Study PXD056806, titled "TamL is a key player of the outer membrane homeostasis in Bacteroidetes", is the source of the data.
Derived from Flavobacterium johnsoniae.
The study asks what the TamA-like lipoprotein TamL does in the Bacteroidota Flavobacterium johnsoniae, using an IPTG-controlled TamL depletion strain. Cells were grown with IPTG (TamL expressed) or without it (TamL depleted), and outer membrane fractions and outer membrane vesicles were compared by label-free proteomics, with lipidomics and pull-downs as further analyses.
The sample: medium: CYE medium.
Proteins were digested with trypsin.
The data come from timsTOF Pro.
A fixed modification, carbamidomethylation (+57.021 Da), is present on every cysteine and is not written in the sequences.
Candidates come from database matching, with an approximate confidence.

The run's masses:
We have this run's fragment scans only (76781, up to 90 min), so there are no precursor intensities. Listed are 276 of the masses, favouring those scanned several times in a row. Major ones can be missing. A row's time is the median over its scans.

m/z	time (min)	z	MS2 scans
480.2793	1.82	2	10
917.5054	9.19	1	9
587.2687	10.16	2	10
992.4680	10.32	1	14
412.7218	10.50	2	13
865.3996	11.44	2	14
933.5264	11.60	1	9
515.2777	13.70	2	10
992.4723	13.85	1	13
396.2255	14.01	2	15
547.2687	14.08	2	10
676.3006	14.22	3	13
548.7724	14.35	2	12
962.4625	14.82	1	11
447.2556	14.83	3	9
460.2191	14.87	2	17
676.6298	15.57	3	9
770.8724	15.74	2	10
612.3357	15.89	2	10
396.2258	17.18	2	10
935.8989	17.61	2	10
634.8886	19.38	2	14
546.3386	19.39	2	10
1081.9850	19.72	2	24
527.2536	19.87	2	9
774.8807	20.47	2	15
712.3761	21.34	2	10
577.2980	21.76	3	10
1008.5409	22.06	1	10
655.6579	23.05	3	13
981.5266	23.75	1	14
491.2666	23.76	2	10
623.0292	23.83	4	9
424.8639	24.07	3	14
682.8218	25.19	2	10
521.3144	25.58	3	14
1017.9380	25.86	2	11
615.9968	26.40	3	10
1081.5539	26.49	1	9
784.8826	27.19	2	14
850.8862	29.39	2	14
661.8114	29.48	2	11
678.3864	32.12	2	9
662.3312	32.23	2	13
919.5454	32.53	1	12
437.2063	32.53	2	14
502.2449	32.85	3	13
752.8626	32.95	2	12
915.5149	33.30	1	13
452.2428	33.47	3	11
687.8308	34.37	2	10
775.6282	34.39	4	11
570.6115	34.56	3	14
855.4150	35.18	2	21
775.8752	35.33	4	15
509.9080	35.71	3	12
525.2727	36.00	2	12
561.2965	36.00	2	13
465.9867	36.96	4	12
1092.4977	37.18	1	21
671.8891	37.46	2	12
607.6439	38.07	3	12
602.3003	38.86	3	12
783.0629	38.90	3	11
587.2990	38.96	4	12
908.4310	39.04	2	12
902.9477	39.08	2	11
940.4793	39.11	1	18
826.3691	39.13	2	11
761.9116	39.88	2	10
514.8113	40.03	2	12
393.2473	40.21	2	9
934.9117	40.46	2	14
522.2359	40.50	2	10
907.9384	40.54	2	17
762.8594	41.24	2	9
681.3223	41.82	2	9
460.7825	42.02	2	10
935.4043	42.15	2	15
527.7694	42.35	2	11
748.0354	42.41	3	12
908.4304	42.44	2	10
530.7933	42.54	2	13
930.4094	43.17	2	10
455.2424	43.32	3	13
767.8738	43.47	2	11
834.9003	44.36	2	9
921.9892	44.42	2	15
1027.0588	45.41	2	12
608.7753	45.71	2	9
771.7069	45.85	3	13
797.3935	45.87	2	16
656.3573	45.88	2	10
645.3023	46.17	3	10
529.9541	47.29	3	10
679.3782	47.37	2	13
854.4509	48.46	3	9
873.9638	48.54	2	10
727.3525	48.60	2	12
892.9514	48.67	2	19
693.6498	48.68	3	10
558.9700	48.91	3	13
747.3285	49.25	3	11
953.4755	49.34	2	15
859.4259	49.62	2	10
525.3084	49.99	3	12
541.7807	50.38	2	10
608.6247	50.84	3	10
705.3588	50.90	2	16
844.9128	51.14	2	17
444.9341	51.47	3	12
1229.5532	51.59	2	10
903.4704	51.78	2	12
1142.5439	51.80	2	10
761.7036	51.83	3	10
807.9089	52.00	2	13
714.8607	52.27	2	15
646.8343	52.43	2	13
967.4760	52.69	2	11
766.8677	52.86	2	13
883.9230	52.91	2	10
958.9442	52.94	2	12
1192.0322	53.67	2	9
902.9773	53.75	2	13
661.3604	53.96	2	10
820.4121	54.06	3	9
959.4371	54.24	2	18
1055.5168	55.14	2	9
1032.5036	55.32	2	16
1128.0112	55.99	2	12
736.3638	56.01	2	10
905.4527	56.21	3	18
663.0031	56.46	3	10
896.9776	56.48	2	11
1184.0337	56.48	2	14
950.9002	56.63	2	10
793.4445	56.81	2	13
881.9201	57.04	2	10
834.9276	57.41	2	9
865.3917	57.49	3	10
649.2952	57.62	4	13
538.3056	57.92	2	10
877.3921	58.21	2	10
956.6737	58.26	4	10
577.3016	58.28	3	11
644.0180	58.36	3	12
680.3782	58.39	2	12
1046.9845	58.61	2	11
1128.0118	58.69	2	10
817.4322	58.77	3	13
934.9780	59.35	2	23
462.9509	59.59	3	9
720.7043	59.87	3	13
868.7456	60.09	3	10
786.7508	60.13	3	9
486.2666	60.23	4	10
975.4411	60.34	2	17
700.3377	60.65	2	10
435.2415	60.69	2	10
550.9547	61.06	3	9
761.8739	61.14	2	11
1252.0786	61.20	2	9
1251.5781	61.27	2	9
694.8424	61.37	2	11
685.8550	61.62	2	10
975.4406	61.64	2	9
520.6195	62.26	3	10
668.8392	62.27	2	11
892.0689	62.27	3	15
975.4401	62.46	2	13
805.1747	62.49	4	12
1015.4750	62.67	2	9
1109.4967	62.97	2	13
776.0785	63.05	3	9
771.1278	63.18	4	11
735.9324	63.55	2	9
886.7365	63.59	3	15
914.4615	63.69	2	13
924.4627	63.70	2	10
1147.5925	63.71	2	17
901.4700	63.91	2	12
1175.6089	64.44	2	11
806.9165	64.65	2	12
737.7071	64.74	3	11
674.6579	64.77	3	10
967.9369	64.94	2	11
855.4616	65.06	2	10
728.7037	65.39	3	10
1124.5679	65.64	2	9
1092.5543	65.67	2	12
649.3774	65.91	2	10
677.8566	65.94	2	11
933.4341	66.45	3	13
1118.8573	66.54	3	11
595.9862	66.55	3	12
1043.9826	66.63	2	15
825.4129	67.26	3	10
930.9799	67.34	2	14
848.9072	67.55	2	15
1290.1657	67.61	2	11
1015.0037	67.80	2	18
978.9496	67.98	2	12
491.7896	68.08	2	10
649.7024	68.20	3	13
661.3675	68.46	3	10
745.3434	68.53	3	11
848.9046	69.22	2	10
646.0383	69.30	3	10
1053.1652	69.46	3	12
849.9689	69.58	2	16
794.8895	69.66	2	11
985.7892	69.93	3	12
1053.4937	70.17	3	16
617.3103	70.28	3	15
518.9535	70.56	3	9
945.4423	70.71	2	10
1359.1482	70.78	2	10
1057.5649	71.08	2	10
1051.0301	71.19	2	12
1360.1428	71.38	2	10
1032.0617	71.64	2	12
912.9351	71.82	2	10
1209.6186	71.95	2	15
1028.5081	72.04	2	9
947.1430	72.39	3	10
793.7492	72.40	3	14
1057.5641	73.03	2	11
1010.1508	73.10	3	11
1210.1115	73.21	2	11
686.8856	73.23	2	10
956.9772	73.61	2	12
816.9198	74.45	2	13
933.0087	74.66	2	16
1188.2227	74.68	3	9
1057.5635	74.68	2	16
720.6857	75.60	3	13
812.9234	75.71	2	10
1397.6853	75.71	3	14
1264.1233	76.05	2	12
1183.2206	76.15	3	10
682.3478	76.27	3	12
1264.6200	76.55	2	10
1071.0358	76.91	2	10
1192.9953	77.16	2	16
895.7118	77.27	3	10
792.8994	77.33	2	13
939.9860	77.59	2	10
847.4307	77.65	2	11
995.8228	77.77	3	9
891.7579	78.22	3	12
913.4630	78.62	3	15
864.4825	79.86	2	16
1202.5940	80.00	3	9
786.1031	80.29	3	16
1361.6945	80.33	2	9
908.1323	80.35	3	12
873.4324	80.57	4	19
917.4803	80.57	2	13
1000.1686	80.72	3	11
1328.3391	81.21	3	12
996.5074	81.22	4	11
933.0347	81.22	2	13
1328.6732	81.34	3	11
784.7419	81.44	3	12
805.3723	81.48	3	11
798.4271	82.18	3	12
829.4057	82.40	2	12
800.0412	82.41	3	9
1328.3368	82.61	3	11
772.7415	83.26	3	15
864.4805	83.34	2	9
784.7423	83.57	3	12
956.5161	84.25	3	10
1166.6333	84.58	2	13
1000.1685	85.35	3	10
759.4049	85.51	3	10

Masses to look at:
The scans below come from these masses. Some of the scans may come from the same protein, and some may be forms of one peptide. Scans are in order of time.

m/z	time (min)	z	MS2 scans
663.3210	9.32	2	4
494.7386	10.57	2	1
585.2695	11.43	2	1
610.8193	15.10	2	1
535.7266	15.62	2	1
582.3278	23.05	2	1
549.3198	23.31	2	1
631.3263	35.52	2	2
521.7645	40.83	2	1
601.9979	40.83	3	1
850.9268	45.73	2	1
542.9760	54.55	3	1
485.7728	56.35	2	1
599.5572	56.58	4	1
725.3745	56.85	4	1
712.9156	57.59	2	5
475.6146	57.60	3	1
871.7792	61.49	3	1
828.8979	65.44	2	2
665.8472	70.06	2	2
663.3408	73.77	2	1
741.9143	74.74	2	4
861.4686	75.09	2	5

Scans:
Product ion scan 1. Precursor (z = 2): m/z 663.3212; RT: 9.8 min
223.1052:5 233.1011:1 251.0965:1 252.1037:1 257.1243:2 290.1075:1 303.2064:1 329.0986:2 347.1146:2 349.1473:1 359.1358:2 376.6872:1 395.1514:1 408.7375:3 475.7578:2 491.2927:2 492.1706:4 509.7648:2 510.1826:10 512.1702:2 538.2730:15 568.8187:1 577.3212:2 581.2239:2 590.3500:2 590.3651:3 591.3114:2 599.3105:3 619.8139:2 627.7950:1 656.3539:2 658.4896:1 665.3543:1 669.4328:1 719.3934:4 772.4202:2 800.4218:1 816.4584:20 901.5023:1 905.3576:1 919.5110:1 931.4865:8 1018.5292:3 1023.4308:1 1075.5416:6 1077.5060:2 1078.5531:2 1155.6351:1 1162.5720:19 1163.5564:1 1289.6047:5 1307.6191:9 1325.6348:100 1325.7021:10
Peak annotations: y4 491.29; y5 590.37; y6 719.39; y7 816.46; y7(2+) 408.74; y8 931.49; y9 1018.53; y9(2+) 509.76; y10 1075.54; y10(2+) 538.27; y11 1162.57; b4 395.15; b5 510.18; b10 1023.43; b5-H2O 492.17; a2 223.11; precursor 1325.63
Sequence: YSGSDPEVSTKR [99%]

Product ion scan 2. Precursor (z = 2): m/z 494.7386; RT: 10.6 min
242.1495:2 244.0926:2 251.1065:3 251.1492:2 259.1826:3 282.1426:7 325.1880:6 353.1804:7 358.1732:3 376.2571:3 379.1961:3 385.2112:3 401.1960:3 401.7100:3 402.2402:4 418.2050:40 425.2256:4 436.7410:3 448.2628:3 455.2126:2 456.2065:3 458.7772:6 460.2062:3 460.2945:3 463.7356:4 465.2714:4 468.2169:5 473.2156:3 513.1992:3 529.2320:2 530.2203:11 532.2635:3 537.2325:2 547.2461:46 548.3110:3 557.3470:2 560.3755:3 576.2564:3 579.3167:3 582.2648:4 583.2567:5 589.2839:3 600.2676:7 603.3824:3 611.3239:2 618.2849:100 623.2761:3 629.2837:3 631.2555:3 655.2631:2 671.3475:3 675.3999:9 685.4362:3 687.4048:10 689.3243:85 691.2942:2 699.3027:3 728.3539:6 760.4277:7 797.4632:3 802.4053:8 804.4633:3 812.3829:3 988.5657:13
Peak annotations: y3 418.21; y4 547.25; y5 618.28; y6 689.32; y7 802.41; y7(2+) 401.71; y4-H2O 529.23; y4-NH3 530.22; y5-H2O 600.27; b3-H2O 282.14; b4-H2O 353.18; internal-GLA 242.15; internal-EN 244.09; internal-LAAE 385.21
Sequence: EGLAAENER [99%]

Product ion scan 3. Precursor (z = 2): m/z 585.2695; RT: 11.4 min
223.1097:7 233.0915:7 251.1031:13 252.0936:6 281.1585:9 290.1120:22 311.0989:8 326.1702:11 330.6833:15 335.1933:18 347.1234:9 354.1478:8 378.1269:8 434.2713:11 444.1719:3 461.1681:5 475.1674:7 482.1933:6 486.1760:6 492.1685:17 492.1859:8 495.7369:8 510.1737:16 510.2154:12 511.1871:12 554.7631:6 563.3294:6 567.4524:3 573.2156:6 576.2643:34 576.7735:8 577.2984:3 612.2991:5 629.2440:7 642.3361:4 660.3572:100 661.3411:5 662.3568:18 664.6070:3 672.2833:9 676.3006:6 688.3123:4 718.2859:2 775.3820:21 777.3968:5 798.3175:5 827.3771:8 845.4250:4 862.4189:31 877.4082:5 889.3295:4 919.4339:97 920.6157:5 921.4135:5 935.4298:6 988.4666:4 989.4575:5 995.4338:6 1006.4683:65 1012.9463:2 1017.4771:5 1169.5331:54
Relative to scan 1, the neutral mass is about 156.10 Da lighter. Shared peaks include scan 1's b5. Shifted by that mass, divided by the ion's charge: scan 1's y4 to 335.19 (y3 here), y7 to 660.36 (y6 here), y7(2+) to 330.68 (y6(2+) here), y8 to 775.38 (y7 here), y9 to 862.42 (y8 here).
Peak annotations: y3 335.19; y6 660.36; y6(2+) 330.68; y7 775.38; y8 862.42; y9 919.43; y10 1006.47; b2 251.10; b5 510.17; y6-H2O 642.34; y10-H2O 988.47; y10-NH3 989.46; b2-H2O 233.09; b3-H2O 290.11; b5-H2O 492.17; a2 223.11; precursor-H2O(2+) 576.26; precursor 1169.53; internal-PEV 326.17
Sequence: YSGSDPEVSTK [99%]

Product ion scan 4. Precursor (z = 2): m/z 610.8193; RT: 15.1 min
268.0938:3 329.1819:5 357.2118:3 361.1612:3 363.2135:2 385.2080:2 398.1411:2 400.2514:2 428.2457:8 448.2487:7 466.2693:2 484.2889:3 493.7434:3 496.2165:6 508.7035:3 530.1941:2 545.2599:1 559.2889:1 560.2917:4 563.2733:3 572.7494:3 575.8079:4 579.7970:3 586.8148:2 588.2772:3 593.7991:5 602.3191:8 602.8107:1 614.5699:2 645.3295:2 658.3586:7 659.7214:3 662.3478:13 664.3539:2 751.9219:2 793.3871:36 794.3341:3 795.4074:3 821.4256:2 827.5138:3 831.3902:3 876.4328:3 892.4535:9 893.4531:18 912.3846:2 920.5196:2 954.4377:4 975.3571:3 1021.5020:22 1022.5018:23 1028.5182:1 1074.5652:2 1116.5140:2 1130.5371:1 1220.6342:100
Peak annotations: y4 448.25; y5 563.27; y6 662.35; y7 793.39; y8 892.45; y9 1021.50; b3 329.18; b4 428.25; b5 559.29; b6 658.36; y5-H2O 545.26; y6-NH3 645.33; b10-H2O 1028.52; a4 400.25; precursor 1220.63; internal-KEV 357.21; y9 isotope 1022.50
Sequence: AKEVMVDATTR [99%]

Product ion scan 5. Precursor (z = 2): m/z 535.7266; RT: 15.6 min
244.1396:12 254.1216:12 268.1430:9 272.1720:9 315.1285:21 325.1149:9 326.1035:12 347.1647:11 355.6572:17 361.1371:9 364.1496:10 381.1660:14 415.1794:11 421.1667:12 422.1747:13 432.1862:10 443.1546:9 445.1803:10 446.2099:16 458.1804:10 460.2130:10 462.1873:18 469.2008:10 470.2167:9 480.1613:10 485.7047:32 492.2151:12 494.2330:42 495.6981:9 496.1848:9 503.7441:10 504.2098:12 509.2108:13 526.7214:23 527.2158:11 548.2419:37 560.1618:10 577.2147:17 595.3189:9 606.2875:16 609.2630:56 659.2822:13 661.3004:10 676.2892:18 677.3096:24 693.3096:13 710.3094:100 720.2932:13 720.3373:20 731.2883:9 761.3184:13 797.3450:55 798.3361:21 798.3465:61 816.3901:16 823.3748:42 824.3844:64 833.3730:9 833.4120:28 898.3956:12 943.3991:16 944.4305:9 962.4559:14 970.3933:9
Peak annotations: y3 347.16; y4 494.23; y5 609.26; y6 710.31; y6(2+) 355.66; y7 797.35; y8 898.40; b4 361.14; b5 462.19; b6 577.21; y9-H2O(2+) 469.20; precursor-H2O(2+) 526.72; precursor-NH3(2+) 527.22; internal-TDF 364.15
Sequence: N[+0.9840]GTSTDFDGR [95%]

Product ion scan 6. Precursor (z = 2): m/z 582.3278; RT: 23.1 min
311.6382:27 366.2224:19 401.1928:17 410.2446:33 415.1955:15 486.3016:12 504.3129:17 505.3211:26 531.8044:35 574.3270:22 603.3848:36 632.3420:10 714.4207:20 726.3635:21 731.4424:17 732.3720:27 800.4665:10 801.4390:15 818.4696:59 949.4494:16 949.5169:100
Peak annotations: y5 504.31; y6 603.38; y7 731.44; y7(2+) 366.22; y8 818.47; y9 949.52; y10(2+) 531.80; y5-H2O 486.30; y7-NH3 714.42; y8-H2O 800.47; y8-NH3 801.44; b4-H2O 415.20
Sequence: TLMSQVTAGKK [99%]

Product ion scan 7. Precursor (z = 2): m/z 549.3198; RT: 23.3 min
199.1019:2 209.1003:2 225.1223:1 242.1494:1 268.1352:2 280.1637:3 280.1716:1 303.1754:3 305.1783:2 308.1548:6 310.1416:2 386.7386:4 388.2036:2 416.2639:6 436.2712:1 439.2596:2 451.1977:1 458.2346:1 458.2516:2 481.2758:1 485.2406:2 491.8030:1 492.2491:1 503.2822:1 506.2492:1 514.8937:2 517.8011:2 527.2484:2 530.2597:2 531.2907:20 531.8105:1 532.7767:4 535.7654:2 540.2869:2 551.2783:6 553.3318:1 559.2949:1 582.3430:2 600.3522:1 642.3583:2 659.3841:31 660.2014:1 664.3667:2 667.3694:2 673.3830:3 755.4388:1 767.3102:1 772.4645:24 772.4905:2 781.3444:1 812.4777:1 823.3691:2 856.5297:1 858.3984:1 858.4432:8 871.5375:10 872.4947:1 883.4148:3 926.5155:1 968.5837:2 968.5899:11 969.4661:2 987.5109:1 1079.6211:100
Peak annotations: y2 303.18; y3 416.26; y4 531.29; y5 659.38; y6 772.46; y6(2+) 386.74; y7 871.54; y7(2+) 436.27; y8 968.59; b4 439.26; y5-NH3 642.36; y6-NH3 755.44; b6-H2O 664.37; internal-PVIKD 553.33
Sequence: EPVIKDIQR [99%]

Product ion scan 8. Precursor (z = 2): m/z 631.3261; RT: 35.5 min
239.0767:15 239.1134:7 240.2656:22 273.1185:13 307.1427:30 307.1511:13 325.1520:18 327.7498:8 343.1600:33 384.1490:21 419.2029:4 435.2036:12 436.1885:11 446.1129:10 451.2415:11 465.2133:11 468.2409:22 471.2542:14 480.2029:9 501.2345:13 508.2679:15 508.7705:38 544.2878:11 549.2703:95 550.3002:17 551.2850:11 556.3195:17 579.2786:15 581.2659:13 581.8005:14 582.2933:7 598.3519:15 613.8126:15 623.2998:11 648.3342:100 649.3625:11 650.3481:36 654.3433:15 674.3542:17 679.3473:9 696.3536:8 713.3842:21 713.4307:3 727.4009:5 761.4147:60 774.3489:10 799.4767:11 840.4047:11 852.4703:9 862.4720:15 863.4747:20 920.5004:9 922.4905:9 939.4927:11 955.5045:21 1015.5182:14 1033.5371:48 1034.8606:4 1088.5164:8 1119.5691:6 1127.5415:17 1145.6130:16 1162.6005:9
Peak annotations: y2 307.14; y3 436.19; y4 549.27; y5 648.33; y6 761.41; y7 862.47; y9 1033.54; y10 1162.60; y10(2+) 581.80; b3 343.16; b5 501.23; b7 713.38; b9 955.50; y8-H2O(2+) 451.24; y9-H2O 1015.52; y9-H2O(2+) 508.27; b3-H2O 325.15; b7-NH3 696.35; internal-NGT 273.12
Sequence: VENGTLVIECK [99%]

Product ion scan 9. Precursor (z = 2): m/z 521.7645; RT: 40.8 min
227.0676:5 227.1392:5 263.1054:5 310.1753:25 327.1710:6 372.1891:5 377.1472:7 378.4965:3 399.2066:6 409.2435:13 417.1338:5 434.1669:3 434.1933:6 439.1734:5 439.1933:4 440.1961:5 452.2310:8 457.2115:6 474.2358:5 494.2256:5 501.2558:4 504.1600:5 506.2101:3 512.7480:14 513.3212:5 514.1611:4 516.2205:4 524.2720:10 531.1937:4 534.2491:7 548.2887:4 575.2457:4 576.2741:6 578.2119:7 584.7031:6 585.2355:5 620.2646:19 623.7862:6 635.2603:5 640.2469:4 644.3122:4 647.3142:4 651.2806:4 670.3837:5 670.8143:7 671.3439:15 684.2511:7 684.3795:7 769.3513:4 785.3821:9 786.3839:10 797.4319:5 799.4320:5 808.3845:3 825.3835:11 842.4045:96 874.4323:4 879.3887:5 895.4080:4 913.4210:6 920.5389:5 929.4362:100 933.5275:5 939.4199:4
Peak annotations: y2 310.18; y3 409.24; y4 524.27; y5 671.34; y6 785.38; y7 842.40; y8 929.44; b4 372.19; y5-H2O(2+) 327.17; y7-NH3 825.38; b8-NH3 879.39; internal-NFD 377.15; internal-GNFD 434.17
Sequence: LSGNFDVYK [99%]

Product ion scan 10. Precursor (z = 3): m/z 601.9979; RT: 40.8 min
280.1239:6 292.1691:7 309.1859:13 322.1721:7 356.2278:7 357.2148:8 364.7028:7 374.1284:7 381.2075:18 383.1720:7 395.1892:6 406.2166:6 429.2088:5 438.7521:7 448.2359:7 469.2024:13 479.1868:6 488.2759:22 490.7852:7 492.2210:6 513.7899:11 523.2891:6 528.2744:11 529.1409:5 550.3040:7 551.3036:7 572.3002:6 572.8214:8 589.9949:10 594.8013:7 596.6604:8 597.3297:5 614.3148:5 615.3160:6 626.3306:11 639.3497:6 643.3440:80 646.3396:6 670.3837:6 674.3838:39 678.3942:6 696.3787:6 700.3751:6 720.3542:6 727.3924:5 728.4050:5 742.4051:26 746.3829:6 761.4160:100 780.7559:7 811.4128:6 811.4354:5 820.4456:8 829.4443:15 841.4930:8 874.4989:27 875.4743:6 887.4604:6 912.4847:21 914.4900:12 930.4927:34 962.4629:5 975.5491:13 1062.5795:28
Peak annotations: y5(2+) 309.19; y6 674.38; y7 761.42; y7(2+) 381.21; y8 874.50; y9 975.55; y9(2+) 488.28; y10 1062.58; b6 572.30; b7 643.34; b7(2+) 322.17; b8 742.41; b9 829.44; b10 930.49; y10-NH3(2+) 523.29; y11-NH3(2+) 572.82; b9-H2O 811.44; b9-H2O(2+) 406.22; b10-H2O 912.48; b17-H2O(2+) 820.45; internal-DLK 357.21; internal-SGND 374.13
Sequence: KGDLTGAVSTISGNDLKK [90%]

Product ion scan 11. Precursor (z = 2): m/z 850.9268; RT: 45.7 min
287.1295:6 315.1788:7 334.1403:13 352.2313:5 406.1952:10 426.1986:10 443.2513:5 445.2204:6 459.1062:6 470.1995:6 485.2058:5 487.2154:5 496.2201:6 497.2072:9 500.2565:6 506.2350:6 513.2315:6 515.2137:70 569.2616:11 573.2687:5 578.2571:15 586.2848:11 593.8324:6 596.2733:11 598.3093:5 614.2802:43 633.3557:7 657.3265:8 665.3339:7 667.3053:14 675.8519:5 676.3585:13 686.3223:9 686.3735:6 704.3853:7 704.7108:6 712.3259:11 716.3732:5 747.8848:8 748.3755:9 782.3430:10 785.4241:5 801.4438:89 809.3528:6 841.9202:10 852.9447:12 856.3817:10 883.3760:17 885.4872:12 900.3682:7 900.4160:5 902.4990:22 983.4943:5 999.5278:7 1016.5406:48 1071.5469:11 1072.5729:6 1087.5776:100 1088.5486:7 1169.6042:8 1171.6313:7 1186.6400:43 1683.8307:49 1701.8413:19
Peak annotations: y6 633.36; y7 704.39; y8 801.44; y9 902.50; y10 1016.54; y11 1087.58; y12 1186.64; y12(2+) 593.83; b4 515.21; b5 614.28; b8 900.42; y7-H2O 686.37; y10-NH3 999.53; y10-NH3(2+) 500.26; y12-NH3 1169.60; y14-H2O(2+) 747.88; y14-NH3(2+) 748.38; b3-H2O 334.14; b4-H2O 497.21; b5-H2O 596.27; b6-H2O 667.31; b7-NH3 782.34; b8-NH3 883.38; a4 487.22; a5 586.28; precursor-H2O(2+) 841.92
Sequence: STYYVANTPASTLQGK [90%]

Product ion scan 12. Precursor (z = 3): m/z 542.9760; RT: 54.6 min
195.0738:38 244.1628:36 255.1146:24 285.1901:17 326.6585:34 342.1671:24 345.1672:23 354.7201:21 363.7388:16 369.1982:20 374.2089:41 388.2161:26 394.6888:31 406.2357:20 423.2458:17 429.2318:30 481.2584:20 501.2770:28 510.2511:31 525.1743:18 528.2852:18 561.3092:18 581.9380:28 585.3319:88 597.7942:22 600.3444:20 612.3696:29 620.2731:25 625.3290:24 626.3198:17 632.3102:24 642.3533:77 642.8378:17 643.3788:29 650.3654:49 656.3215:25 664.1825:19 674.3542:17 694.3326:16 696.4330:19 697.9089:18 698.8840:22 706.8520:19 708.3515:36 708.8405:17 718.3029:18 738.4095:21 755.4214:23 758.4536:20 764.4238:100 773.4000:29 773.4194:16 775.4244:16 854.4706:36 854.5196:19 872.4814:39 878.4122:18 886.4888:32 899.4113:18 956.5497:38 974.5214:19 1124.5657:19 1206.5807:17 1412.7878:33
Peak annotations: y2 244.16; y5 585.33; y6 642.35; y8 854.52; y12(2+) 650.37; y13 1412.79; y14(2+) 764.42; b4 429.23; b7 773.40; b8 872.48; y6-NH3 625.33; y7-NH3 738.41; y13-H2O(2+) 697.91; y14-H2O(2+) 755.42; b8-H2O 854.47
Sequence: VDLTDKTVIGNINPK [99%]

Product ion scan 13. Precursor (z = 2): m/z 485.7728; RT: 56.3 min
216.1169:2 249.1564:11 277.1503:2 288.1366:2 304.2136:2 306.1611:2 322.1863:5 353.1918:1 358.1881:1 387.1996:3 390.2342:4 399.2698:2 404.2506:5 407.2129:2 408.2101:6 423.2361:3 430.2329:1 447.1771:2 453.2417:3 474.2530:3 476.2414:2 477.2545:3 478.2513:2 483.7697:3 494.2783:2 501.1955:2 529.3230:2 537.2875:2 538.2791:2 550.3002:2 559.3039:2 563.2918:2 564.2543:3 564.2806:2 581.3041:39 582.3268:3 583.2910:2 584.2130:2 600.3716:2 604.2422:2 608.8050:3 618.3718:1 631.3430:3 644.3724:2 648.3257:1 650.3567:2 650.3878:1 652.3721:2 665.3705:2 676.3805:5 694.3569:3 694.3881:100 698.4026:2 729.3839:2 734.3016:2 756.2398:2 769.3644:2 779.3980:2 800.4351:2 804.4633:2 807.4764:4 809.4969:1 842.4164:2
Peak annotations: y2 322.19; y3 423.24; y4 494.28; y5 581.30; y6 694.39; y7 807.48; b2 277.15; b3 390.23; y5-H2O 563.29; y5-NH3 564.28; y6-H2O 676.38; b6-H2O 631.34; a2 249.16; precursor-NH3(2+) 477.25
Sequence: YILSATFR [99%]

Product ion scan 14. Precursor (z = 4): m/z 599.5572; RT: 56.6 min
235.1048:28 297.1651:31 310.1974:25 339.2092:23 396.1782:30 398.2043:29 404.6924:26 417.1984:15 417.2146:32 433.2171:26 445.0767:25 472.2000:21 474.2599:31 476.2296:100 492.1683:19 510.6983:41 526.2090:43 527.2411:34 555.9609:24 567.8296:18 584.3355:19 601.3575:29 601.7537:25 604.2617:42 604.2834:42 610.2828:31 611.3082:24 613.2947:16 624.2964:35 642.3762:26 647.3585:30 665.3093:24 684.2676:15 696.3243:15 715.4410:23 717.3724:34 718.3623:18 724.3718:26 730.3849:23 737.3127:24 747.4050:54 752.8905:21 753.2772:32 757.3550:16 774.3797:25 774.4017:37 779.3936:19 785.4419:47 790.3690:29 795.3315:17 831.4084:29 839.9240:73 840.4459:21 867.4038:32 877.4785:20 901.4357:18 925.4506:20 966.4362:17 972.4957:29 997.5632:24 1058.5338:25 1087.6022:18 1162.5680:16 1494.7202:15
Peak annotations: y9 785.44; y12(2+) 567.83; y17(2+) 839.92; b4 476.23; b5 604.28; b6 717.37; b7 774.38; y17-NH3(2+) 831.41; b7-NH3 757.36; internal-NEDL 472.20
Sequence: GRFDQIGENEDLHVAPSAALAGK [90%]

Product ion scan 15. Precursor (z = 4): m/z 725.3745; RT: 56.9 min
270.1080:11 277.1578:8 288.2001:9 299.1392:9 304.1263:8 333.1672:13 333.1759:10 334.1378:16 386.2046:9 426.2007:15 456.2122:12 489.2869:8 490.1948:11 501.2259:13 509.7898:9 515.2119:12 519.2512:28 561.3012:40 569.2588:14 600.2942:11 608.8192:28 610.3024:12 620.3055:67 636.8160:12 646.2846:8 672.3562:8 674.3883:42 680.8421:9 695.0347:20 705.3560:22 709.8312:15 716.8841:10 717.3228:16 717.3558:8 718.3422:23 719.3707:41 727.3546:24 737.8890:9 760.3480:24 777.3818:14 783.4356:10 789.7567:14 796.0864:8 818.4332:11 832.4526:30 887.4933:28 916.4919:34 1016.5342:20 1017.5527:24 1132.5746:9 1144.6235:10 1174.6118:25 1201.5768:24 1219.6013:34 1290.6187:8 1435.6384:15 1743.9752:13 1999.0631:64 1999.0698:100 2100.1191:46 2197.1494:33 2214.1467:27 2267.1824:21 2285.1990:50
Against scan 11, this peptide measures about 1197.63 Da heavier. The peaks in common include scan 11's b4. Shifted by that mass: that scan's y8 to 1999.06 (y19 here), y9 to 2100.12 (y20 here), y10 to 2214.15 (y21 here), y11 to 2285.20 (y22 here).
Peak annotations: y4 489.29; y6 705.36; y7 818.43; y11(2+) 608.82; y16 1743.98; y19 1999.06; y20 2100.12; y21 2214.15; y22 2285.20; b4 515.21; y21-NH3 2197.15; y22-H2O 2267.18; b3-H2O 334.14; internal-VANT 386.20; internal-YYV 426.20
Sequence: STYYVANTPASTLQGKPAMVITDGKER [90%]
Apparently also in the isolation window: LYGTENVIASDIR (2+), giving y5 561.30; y6 674.39; b7 777.38; y8 887.49; y9 1016.53; y11 1174.61

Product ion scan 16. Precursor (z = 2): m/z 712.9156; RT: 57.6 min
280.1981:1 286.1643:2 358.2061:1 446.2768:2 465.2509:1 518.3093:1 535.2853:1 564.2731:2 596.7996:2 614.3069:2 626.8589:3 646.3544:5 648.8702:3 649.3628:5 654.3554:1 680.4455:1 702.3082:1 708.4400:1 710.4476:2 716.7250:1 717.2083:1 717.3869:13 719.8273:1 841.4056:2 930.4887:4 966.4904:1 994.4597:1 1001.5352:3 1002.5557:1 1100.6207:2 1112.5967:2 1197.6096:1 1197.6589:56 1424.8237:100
Peak annotations: y4 446.28; y6 646.35; y7 717.39; y9 930.49; y10 1001.54; y11 1100.62; y12 1197.66; y13(2+) 648.87; b7 708.44; a7 680.45; precursor 1424.82
Sequence: KVPVANVAEALTGR [99%]

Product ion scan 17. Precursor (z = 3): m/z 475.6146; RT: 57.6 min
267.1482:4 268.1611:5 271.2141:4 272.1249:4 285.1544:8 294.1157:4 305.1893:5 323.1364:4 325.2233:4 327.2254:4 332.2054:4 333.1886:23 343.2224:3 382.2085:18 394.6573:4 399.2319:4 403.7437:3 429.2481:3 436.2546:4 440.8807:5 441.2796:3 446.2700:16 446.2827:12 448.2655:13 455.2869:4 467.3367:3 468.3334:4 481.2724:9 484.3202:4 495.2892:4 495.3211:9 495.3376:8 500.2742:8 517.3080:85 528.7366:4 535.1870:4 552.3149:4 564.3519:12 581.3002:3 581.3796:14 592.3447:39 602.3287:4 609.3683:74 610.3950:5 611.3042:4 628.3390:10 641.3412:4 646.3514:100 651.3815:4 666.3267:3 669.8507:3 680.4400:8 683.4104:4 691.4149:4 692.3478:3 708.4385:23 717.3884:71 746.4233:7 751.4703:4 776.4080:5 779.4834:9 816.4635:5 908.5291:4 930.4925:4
Same neutral mass as scan 16, at another charge and at about the same time. The peaks in common include scan 16's b7, y4, y6, y7 and y9.
Peak annotations: y3 333.19; y4 446.27; y5 517.31; y6 646.35; y7 717.39; y8 816.46; y9 930.49; b3 325.22; b5 495.32; b6 609.37; b6(2+) 305.19; b7 708.44; b8 779.48; b9 908.53; y4-NH3 429.25; y5-NH3 500.27; y6-H2O 628.34; b6-NH3 592.34; b7-NH3 691.41; b10-H2O(2+) 481.27; a5 467.34; a6 581.38; a7 680.44; internal-AEA 272.12; internal-VAN 285.15; internal-PVAN 382.21; internal-PVANVA 552.31
Sequence: KVPVANVAEALTGR [99%]

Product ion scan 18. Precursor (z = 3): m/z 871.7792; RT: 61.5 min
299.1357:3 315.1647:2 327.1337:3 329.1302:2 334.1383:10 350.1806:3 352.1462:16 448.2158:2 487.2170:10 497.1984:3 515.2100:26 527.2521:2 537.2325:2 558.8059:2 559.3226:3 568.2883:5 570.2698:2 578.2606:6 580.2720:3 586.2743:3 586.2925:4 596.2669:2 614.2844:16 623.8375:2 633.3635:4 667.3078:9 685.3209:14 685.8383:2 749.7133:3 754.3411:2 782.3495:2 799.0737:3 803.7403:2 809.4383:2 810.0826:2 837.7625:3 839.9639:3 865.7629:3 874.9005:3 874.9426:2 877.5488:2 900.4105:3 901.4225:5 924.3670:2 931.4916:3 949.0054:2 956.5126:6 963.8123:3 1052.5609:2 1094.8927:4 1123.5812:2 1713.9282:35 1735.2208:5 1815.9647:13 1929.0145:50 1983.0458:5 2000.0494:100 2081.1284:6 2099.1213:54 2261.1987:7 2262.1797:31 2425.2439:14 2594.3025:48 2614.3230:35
Compared with scan 15, the neutral mass is about 285.15 Da lighter. Recurring here: scan 15's b4. Shifted by that mass: scan 15's y19 to 1713.93 (y17 here), y21 to 1929.01 (y19 here), y22 to 2000.05 (y20 here).
Peak annotations: y9 931.49; y11(2+) 558.81; y17 1713.93; y19 1929.01; y20 2000.05; y21 2099.12; y22 2262.18; y23 2425.24; b3 352.15; b4 515.21; b5 614.28; b6 685.32; b8 900.41; y21-H2O 2081.13; b3-H2O 334.14; b4-H2O 497.20; b5-H2O 596.27; b6-H2O 667.31; a4 487.22; internal-YY 327.13; internal-YVAN 448.22; internal-TYYV 527.25
Sequence: STYYVANTPASTLQGKPAMVITDGK [90%]

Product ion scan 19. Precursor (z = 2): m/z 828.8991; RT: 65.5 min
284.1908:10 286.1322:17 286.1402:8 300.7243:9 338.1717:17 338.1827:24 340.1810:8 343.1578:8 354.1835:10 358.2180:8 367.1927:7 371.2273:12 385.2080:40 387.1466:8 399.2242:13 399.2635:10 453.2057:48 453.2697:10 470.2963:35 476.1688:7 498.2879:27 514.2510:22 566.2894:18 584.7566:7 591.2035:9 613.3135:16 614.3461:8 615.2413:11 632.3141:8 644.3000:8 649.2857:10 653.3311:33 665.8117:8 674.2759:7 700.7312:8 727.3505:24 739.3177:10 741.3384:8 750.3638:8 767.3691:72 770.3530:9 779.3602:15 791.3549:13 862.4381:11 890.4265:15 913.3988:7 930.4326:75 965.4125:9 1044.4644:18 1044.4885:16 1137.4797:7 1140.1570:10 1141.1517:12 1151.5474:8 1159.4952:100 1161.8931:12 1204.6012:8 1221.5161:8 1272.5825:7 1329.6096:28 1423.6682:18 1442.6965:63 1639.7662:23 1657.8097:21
Peak annotations: y2 338.18; y3 453.21; y4 566.29; y5 653.33; y6 767.37; y7 930.43; y8 1044.46; y9 1159.50; y10 1272.58; y11 1329.61; y12 1442.70; y13(2+) 779.36; b4 385.21; b5 498.29; b6 613.31; b7 727.35; b8 890.43; b11 1204.60; y7-NH3 913.40; y13-H2O(2+) 770.35; b4-H2O 367.19; a5 470.30; internal-DLG 286.14; internal-LDN 343.16; internal-DLGL 399.22
Sequence: VDLGLDNYNSLDYR [99%]

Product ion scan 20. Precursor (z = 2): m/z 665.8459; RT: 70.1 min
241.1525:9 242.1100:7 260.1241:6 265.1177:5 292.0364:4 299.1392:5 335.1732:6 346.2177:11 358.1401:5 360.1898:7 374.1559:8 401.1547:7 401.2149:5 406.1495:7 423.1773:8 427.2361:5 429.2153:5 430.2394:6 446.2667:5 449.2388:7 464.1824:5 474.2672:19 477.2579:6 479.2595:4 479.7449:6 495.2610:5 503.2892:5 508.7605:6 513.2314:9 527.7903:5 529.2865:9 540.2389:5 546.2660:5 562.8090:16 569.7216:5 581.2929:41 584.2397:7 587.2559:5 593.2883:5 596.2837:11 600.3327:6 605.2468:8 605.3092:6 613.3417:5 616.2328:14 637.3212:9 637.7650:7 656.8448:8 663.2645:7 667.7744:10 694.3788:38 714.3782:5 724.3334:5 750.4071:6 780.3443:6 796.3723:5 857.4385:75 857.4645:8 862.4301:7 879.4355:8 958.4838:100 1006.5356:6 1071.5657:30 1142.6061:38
Peak annotations: y5 581.29; y6 694.38; y7 857.44; y7(2+) 429.22; y8 958.48; y8(2+) 479.74; y9 1071.57; y10 1142.61; b3 260.12; b6 637.32; b7 750.41; y10-H2O(2+) 562.81; b3-H2O 242.11; precursor-H2O(2+) 656.84; internal-TY 265.12; internal-AITY 449.24
Sequence: STAITYISEFAK [99%]

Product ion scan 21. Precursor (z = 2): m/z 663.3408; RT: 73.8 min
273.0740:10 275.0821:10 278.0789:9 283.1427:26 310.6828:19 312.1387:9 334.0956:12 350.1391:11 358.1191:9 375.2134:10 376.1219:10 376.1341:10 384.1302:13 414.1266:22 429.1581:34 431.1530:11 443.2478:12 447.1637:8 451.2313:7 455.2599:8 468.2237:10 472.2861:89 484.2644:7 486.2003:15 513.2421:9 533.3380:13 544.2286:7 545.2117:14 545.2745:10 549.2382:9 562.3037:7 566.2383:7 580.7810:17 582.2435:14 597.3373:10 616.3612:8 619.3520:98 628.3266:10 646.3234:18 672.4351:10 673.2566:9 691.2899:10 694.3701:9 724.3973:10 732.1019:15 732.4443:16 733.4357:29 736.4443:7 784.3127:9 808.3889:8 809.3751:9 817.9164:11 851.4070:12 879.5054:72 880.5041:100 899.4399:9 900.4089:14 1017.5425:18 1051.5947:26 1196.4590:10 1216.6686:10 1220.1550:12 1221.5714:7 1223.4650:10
Peak annotations: y4 472.29; y5 619.35; y6 732.44; y7 879.51; y9 1051.59; b2 275.08; b3 376.13; b4 447.16; y4-NH3 455.26; b3-H2O 358.12; b4-H2O 429.16
Sequence: NCTAFLFPSIR [99%]

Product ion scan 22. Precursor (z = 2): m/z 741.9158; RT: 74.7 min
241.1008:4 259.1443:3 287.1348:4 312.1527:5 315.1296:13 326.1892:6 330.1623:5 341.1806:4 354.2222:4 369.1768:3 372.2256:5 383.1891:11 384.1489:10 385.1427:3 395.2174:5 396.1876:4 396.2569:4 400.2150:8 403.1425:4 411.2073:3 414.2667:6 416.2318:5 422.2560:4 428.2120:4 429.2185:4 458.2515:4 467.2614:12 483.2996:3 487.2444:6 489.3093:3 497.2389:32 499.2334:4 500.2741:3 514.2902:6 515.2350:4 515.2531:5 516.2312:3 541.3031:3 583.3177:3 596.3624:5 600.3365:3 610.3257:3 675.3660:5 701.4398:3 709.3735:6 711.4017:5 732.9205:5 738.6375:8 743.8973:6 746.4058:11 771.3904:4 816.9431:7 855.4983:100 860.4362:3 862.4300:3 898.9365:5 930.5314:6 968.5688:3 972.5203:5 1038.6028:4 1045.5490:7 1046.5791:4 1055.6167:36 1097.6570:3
Peak annotations: y8 855.50; y9 968.57; y10 1055.62; b4 315.13; b5 428.21; b6 515.25; y10-NH3 1038.60; b6-H2O 497.24; b7-H2O 610.33; a4 287.13; precursor-H2O(2+) 732.92; internal-PGVNV 467.26
Sequence: DAAGLSLPGVNVLEK [90%]

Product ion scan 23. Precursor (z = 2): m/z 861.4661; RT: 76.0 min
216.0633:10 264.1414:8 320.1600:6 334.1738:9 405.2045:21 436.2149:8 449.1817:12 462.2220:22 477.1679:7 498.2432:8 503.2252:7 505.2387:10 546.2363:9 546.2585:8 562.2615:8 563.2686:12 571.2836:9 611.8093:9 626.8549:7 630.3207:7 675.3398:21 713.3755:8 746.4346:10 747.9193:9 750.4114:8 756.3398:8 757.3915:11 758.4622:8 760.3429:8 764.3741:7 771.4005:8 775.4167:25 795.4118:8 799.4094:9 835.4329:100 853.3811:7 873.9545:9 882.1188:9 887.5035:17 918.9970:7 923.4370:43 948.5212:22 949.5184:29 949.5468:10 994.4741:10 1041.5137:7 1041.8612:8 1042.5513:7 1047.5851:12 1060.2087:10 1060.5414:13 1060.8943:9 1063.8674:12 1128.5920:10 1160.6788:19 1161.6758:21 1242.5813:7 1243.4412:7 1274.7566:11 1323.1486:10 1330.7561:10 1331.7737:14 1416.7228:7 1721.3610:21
Peak annotations: y4 405.20; y8 835.43; y9 948.52; y10 1047.59; y11 1160.68; y13 1330.76; b4 449.18; b5 562.26; b6 675.34; b8 887.50; b7-NH3 757.39; y11 isotope 1161.68
Sequence: NNYGILVIPGYLGSNK [90%]

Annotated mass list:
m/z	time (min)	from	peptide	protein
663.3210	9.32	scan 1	YSGSDPEVSTKR	TonB-linked outer membrane protein, SusC/RagA family (A0A1M5KPX7)
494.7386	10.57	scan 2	EGLAAENER	Membrane fusion protein, multidrug efflux system (A0A1M6TX64)
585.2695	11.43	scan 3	YSGSDPEVSTK	TonB-linked outer membrane protein, SusC/RagA family (A0A1M5KPX7)
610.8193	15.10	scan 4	AKEVMVDATTR	Membrane fusion protein, multidrug efflux system (A0A1M6TX64)
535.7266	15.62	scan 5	N[+0.9840]GTSTDFDGR	TonB-linked outer membrane protein, SusC/RagA family (A0A1M5KPX7)
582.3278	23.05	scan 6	TLMSQVTAGKK	Type VI secretion system contractile sheath protein TssC (A0A1M6UNL6)
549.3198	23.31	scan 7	EPVIKDIQR	rpsH
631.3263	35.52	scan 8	VENGTLVIECK	Hypothetical lipoprotein (A5FNI4)
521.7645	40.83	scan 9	LSGNFDVYK	TonB-linked outer membrane protein, SusC/RagA family (A0A1M5KPX7)
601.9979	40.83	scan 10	KGDLTGAVSTISGNDLKK	TonB-linked outer membrane protein, SusC/RagA family (A0A1M5KPX7)
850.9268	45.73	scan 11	STYYVANTPASTLQGK	TonB-linked outer membrane protein, SusC/RagA family (A0A1M5KPX7)
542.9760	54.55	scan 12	VDLTDKTVIGNINPK	TonB-linked outer membrane protein, SusC/RagA family (A0A1M5KPX7)
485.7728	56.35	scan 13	YILSATFR	TonB-linked outer membrane protein, SusC/RagA family (A0A1M5KPX7)
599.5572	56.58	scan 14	GRFDQIGENEDLHVAPSAALAGK	Type VI secretion system contractile sheath protein TssC (A0A1M6UNL6)
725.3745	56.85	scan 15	STYYVANTPASTLQGKPAMVITDGKER	TonB-linked outer membrane protein, SusC/RagA family (A0A1M5KPX7)
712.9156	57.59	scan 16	KVPVANVAEALTGR	TonB-linked outer membrane protein, SusC/RagA family (A0A1M5KPX7)
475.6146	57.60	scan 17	KVPVANVAEALTGR	TonB-linked outer membrane protein, SusC/RagA family (A0A1M5KPX7)
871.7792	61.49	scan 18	STYYVANTPASTLQGKPAMVITDGK	TonB-linked outer membrane protein, SusC/RagA family (A0A1M5KPX7)
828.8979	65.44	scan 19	VDLGLDNYNSLDYR	TonB-linked outer membrane protein, SusC/RagA family (A0A1M5KPX7)
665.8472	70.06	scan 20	STAITYISEFAK	Glycosyltransferase involved in cell wall bisynthesis (A0A1M5P7C7)
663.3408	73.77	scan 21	NCTAFLFPSIR	Glycosyltransferase involved in cell wall bisynthesis (A0A1M5P7C7)
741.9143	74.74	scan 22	DAAGLSLPGVNVLEK	TonB-linked outer membrane protein, SusC/RagA family (A0A1M5KPX7)
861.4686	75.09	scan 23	NNYGILVIPGYLGSNK	Type VI secretion system contractile sheath protein TssC (A0A1M6UNL6)

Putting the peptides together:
- Scans 1, 3, 5, 9, 10, 11, 12, 13, 15, 16, 17, 18, 19 and 22: 13 peptides of TonB-linked outer membrane protein, SusC/RagA family (SAMN05444388_103166, A0A1M5KPX7). These scans cover residues 42-56, 60-69, 125-155, 471-484, 489-515, 606-613, 723-731, 884-898 and 1042-1053 of its 1080 residues.
- Scans 2 and 4: 2 peptides of Membrane fusion protein, multidrug efflux system (SAMN05444388_11043, A0A1M6TX64). These scans cover residues 117-125 and 306-316 of its 352 residues.
- Scans 6, 14 and 23: 3 peptides of Type VI secretion system contractile sheath protein TssC (SAMN05444388_104317, A0A1M6UNL6). These scans cover residues 184-199, 258-280 and 284-294 of its 456 residues.
- Scans 20 and 21: 2 peptides of Glycosyltransferase involved in cell wall bisynthesis (SAMN05444388_105262, A0A1M5P7C7). These scans cover residues 130-141 and 255-265 of its 356 residues.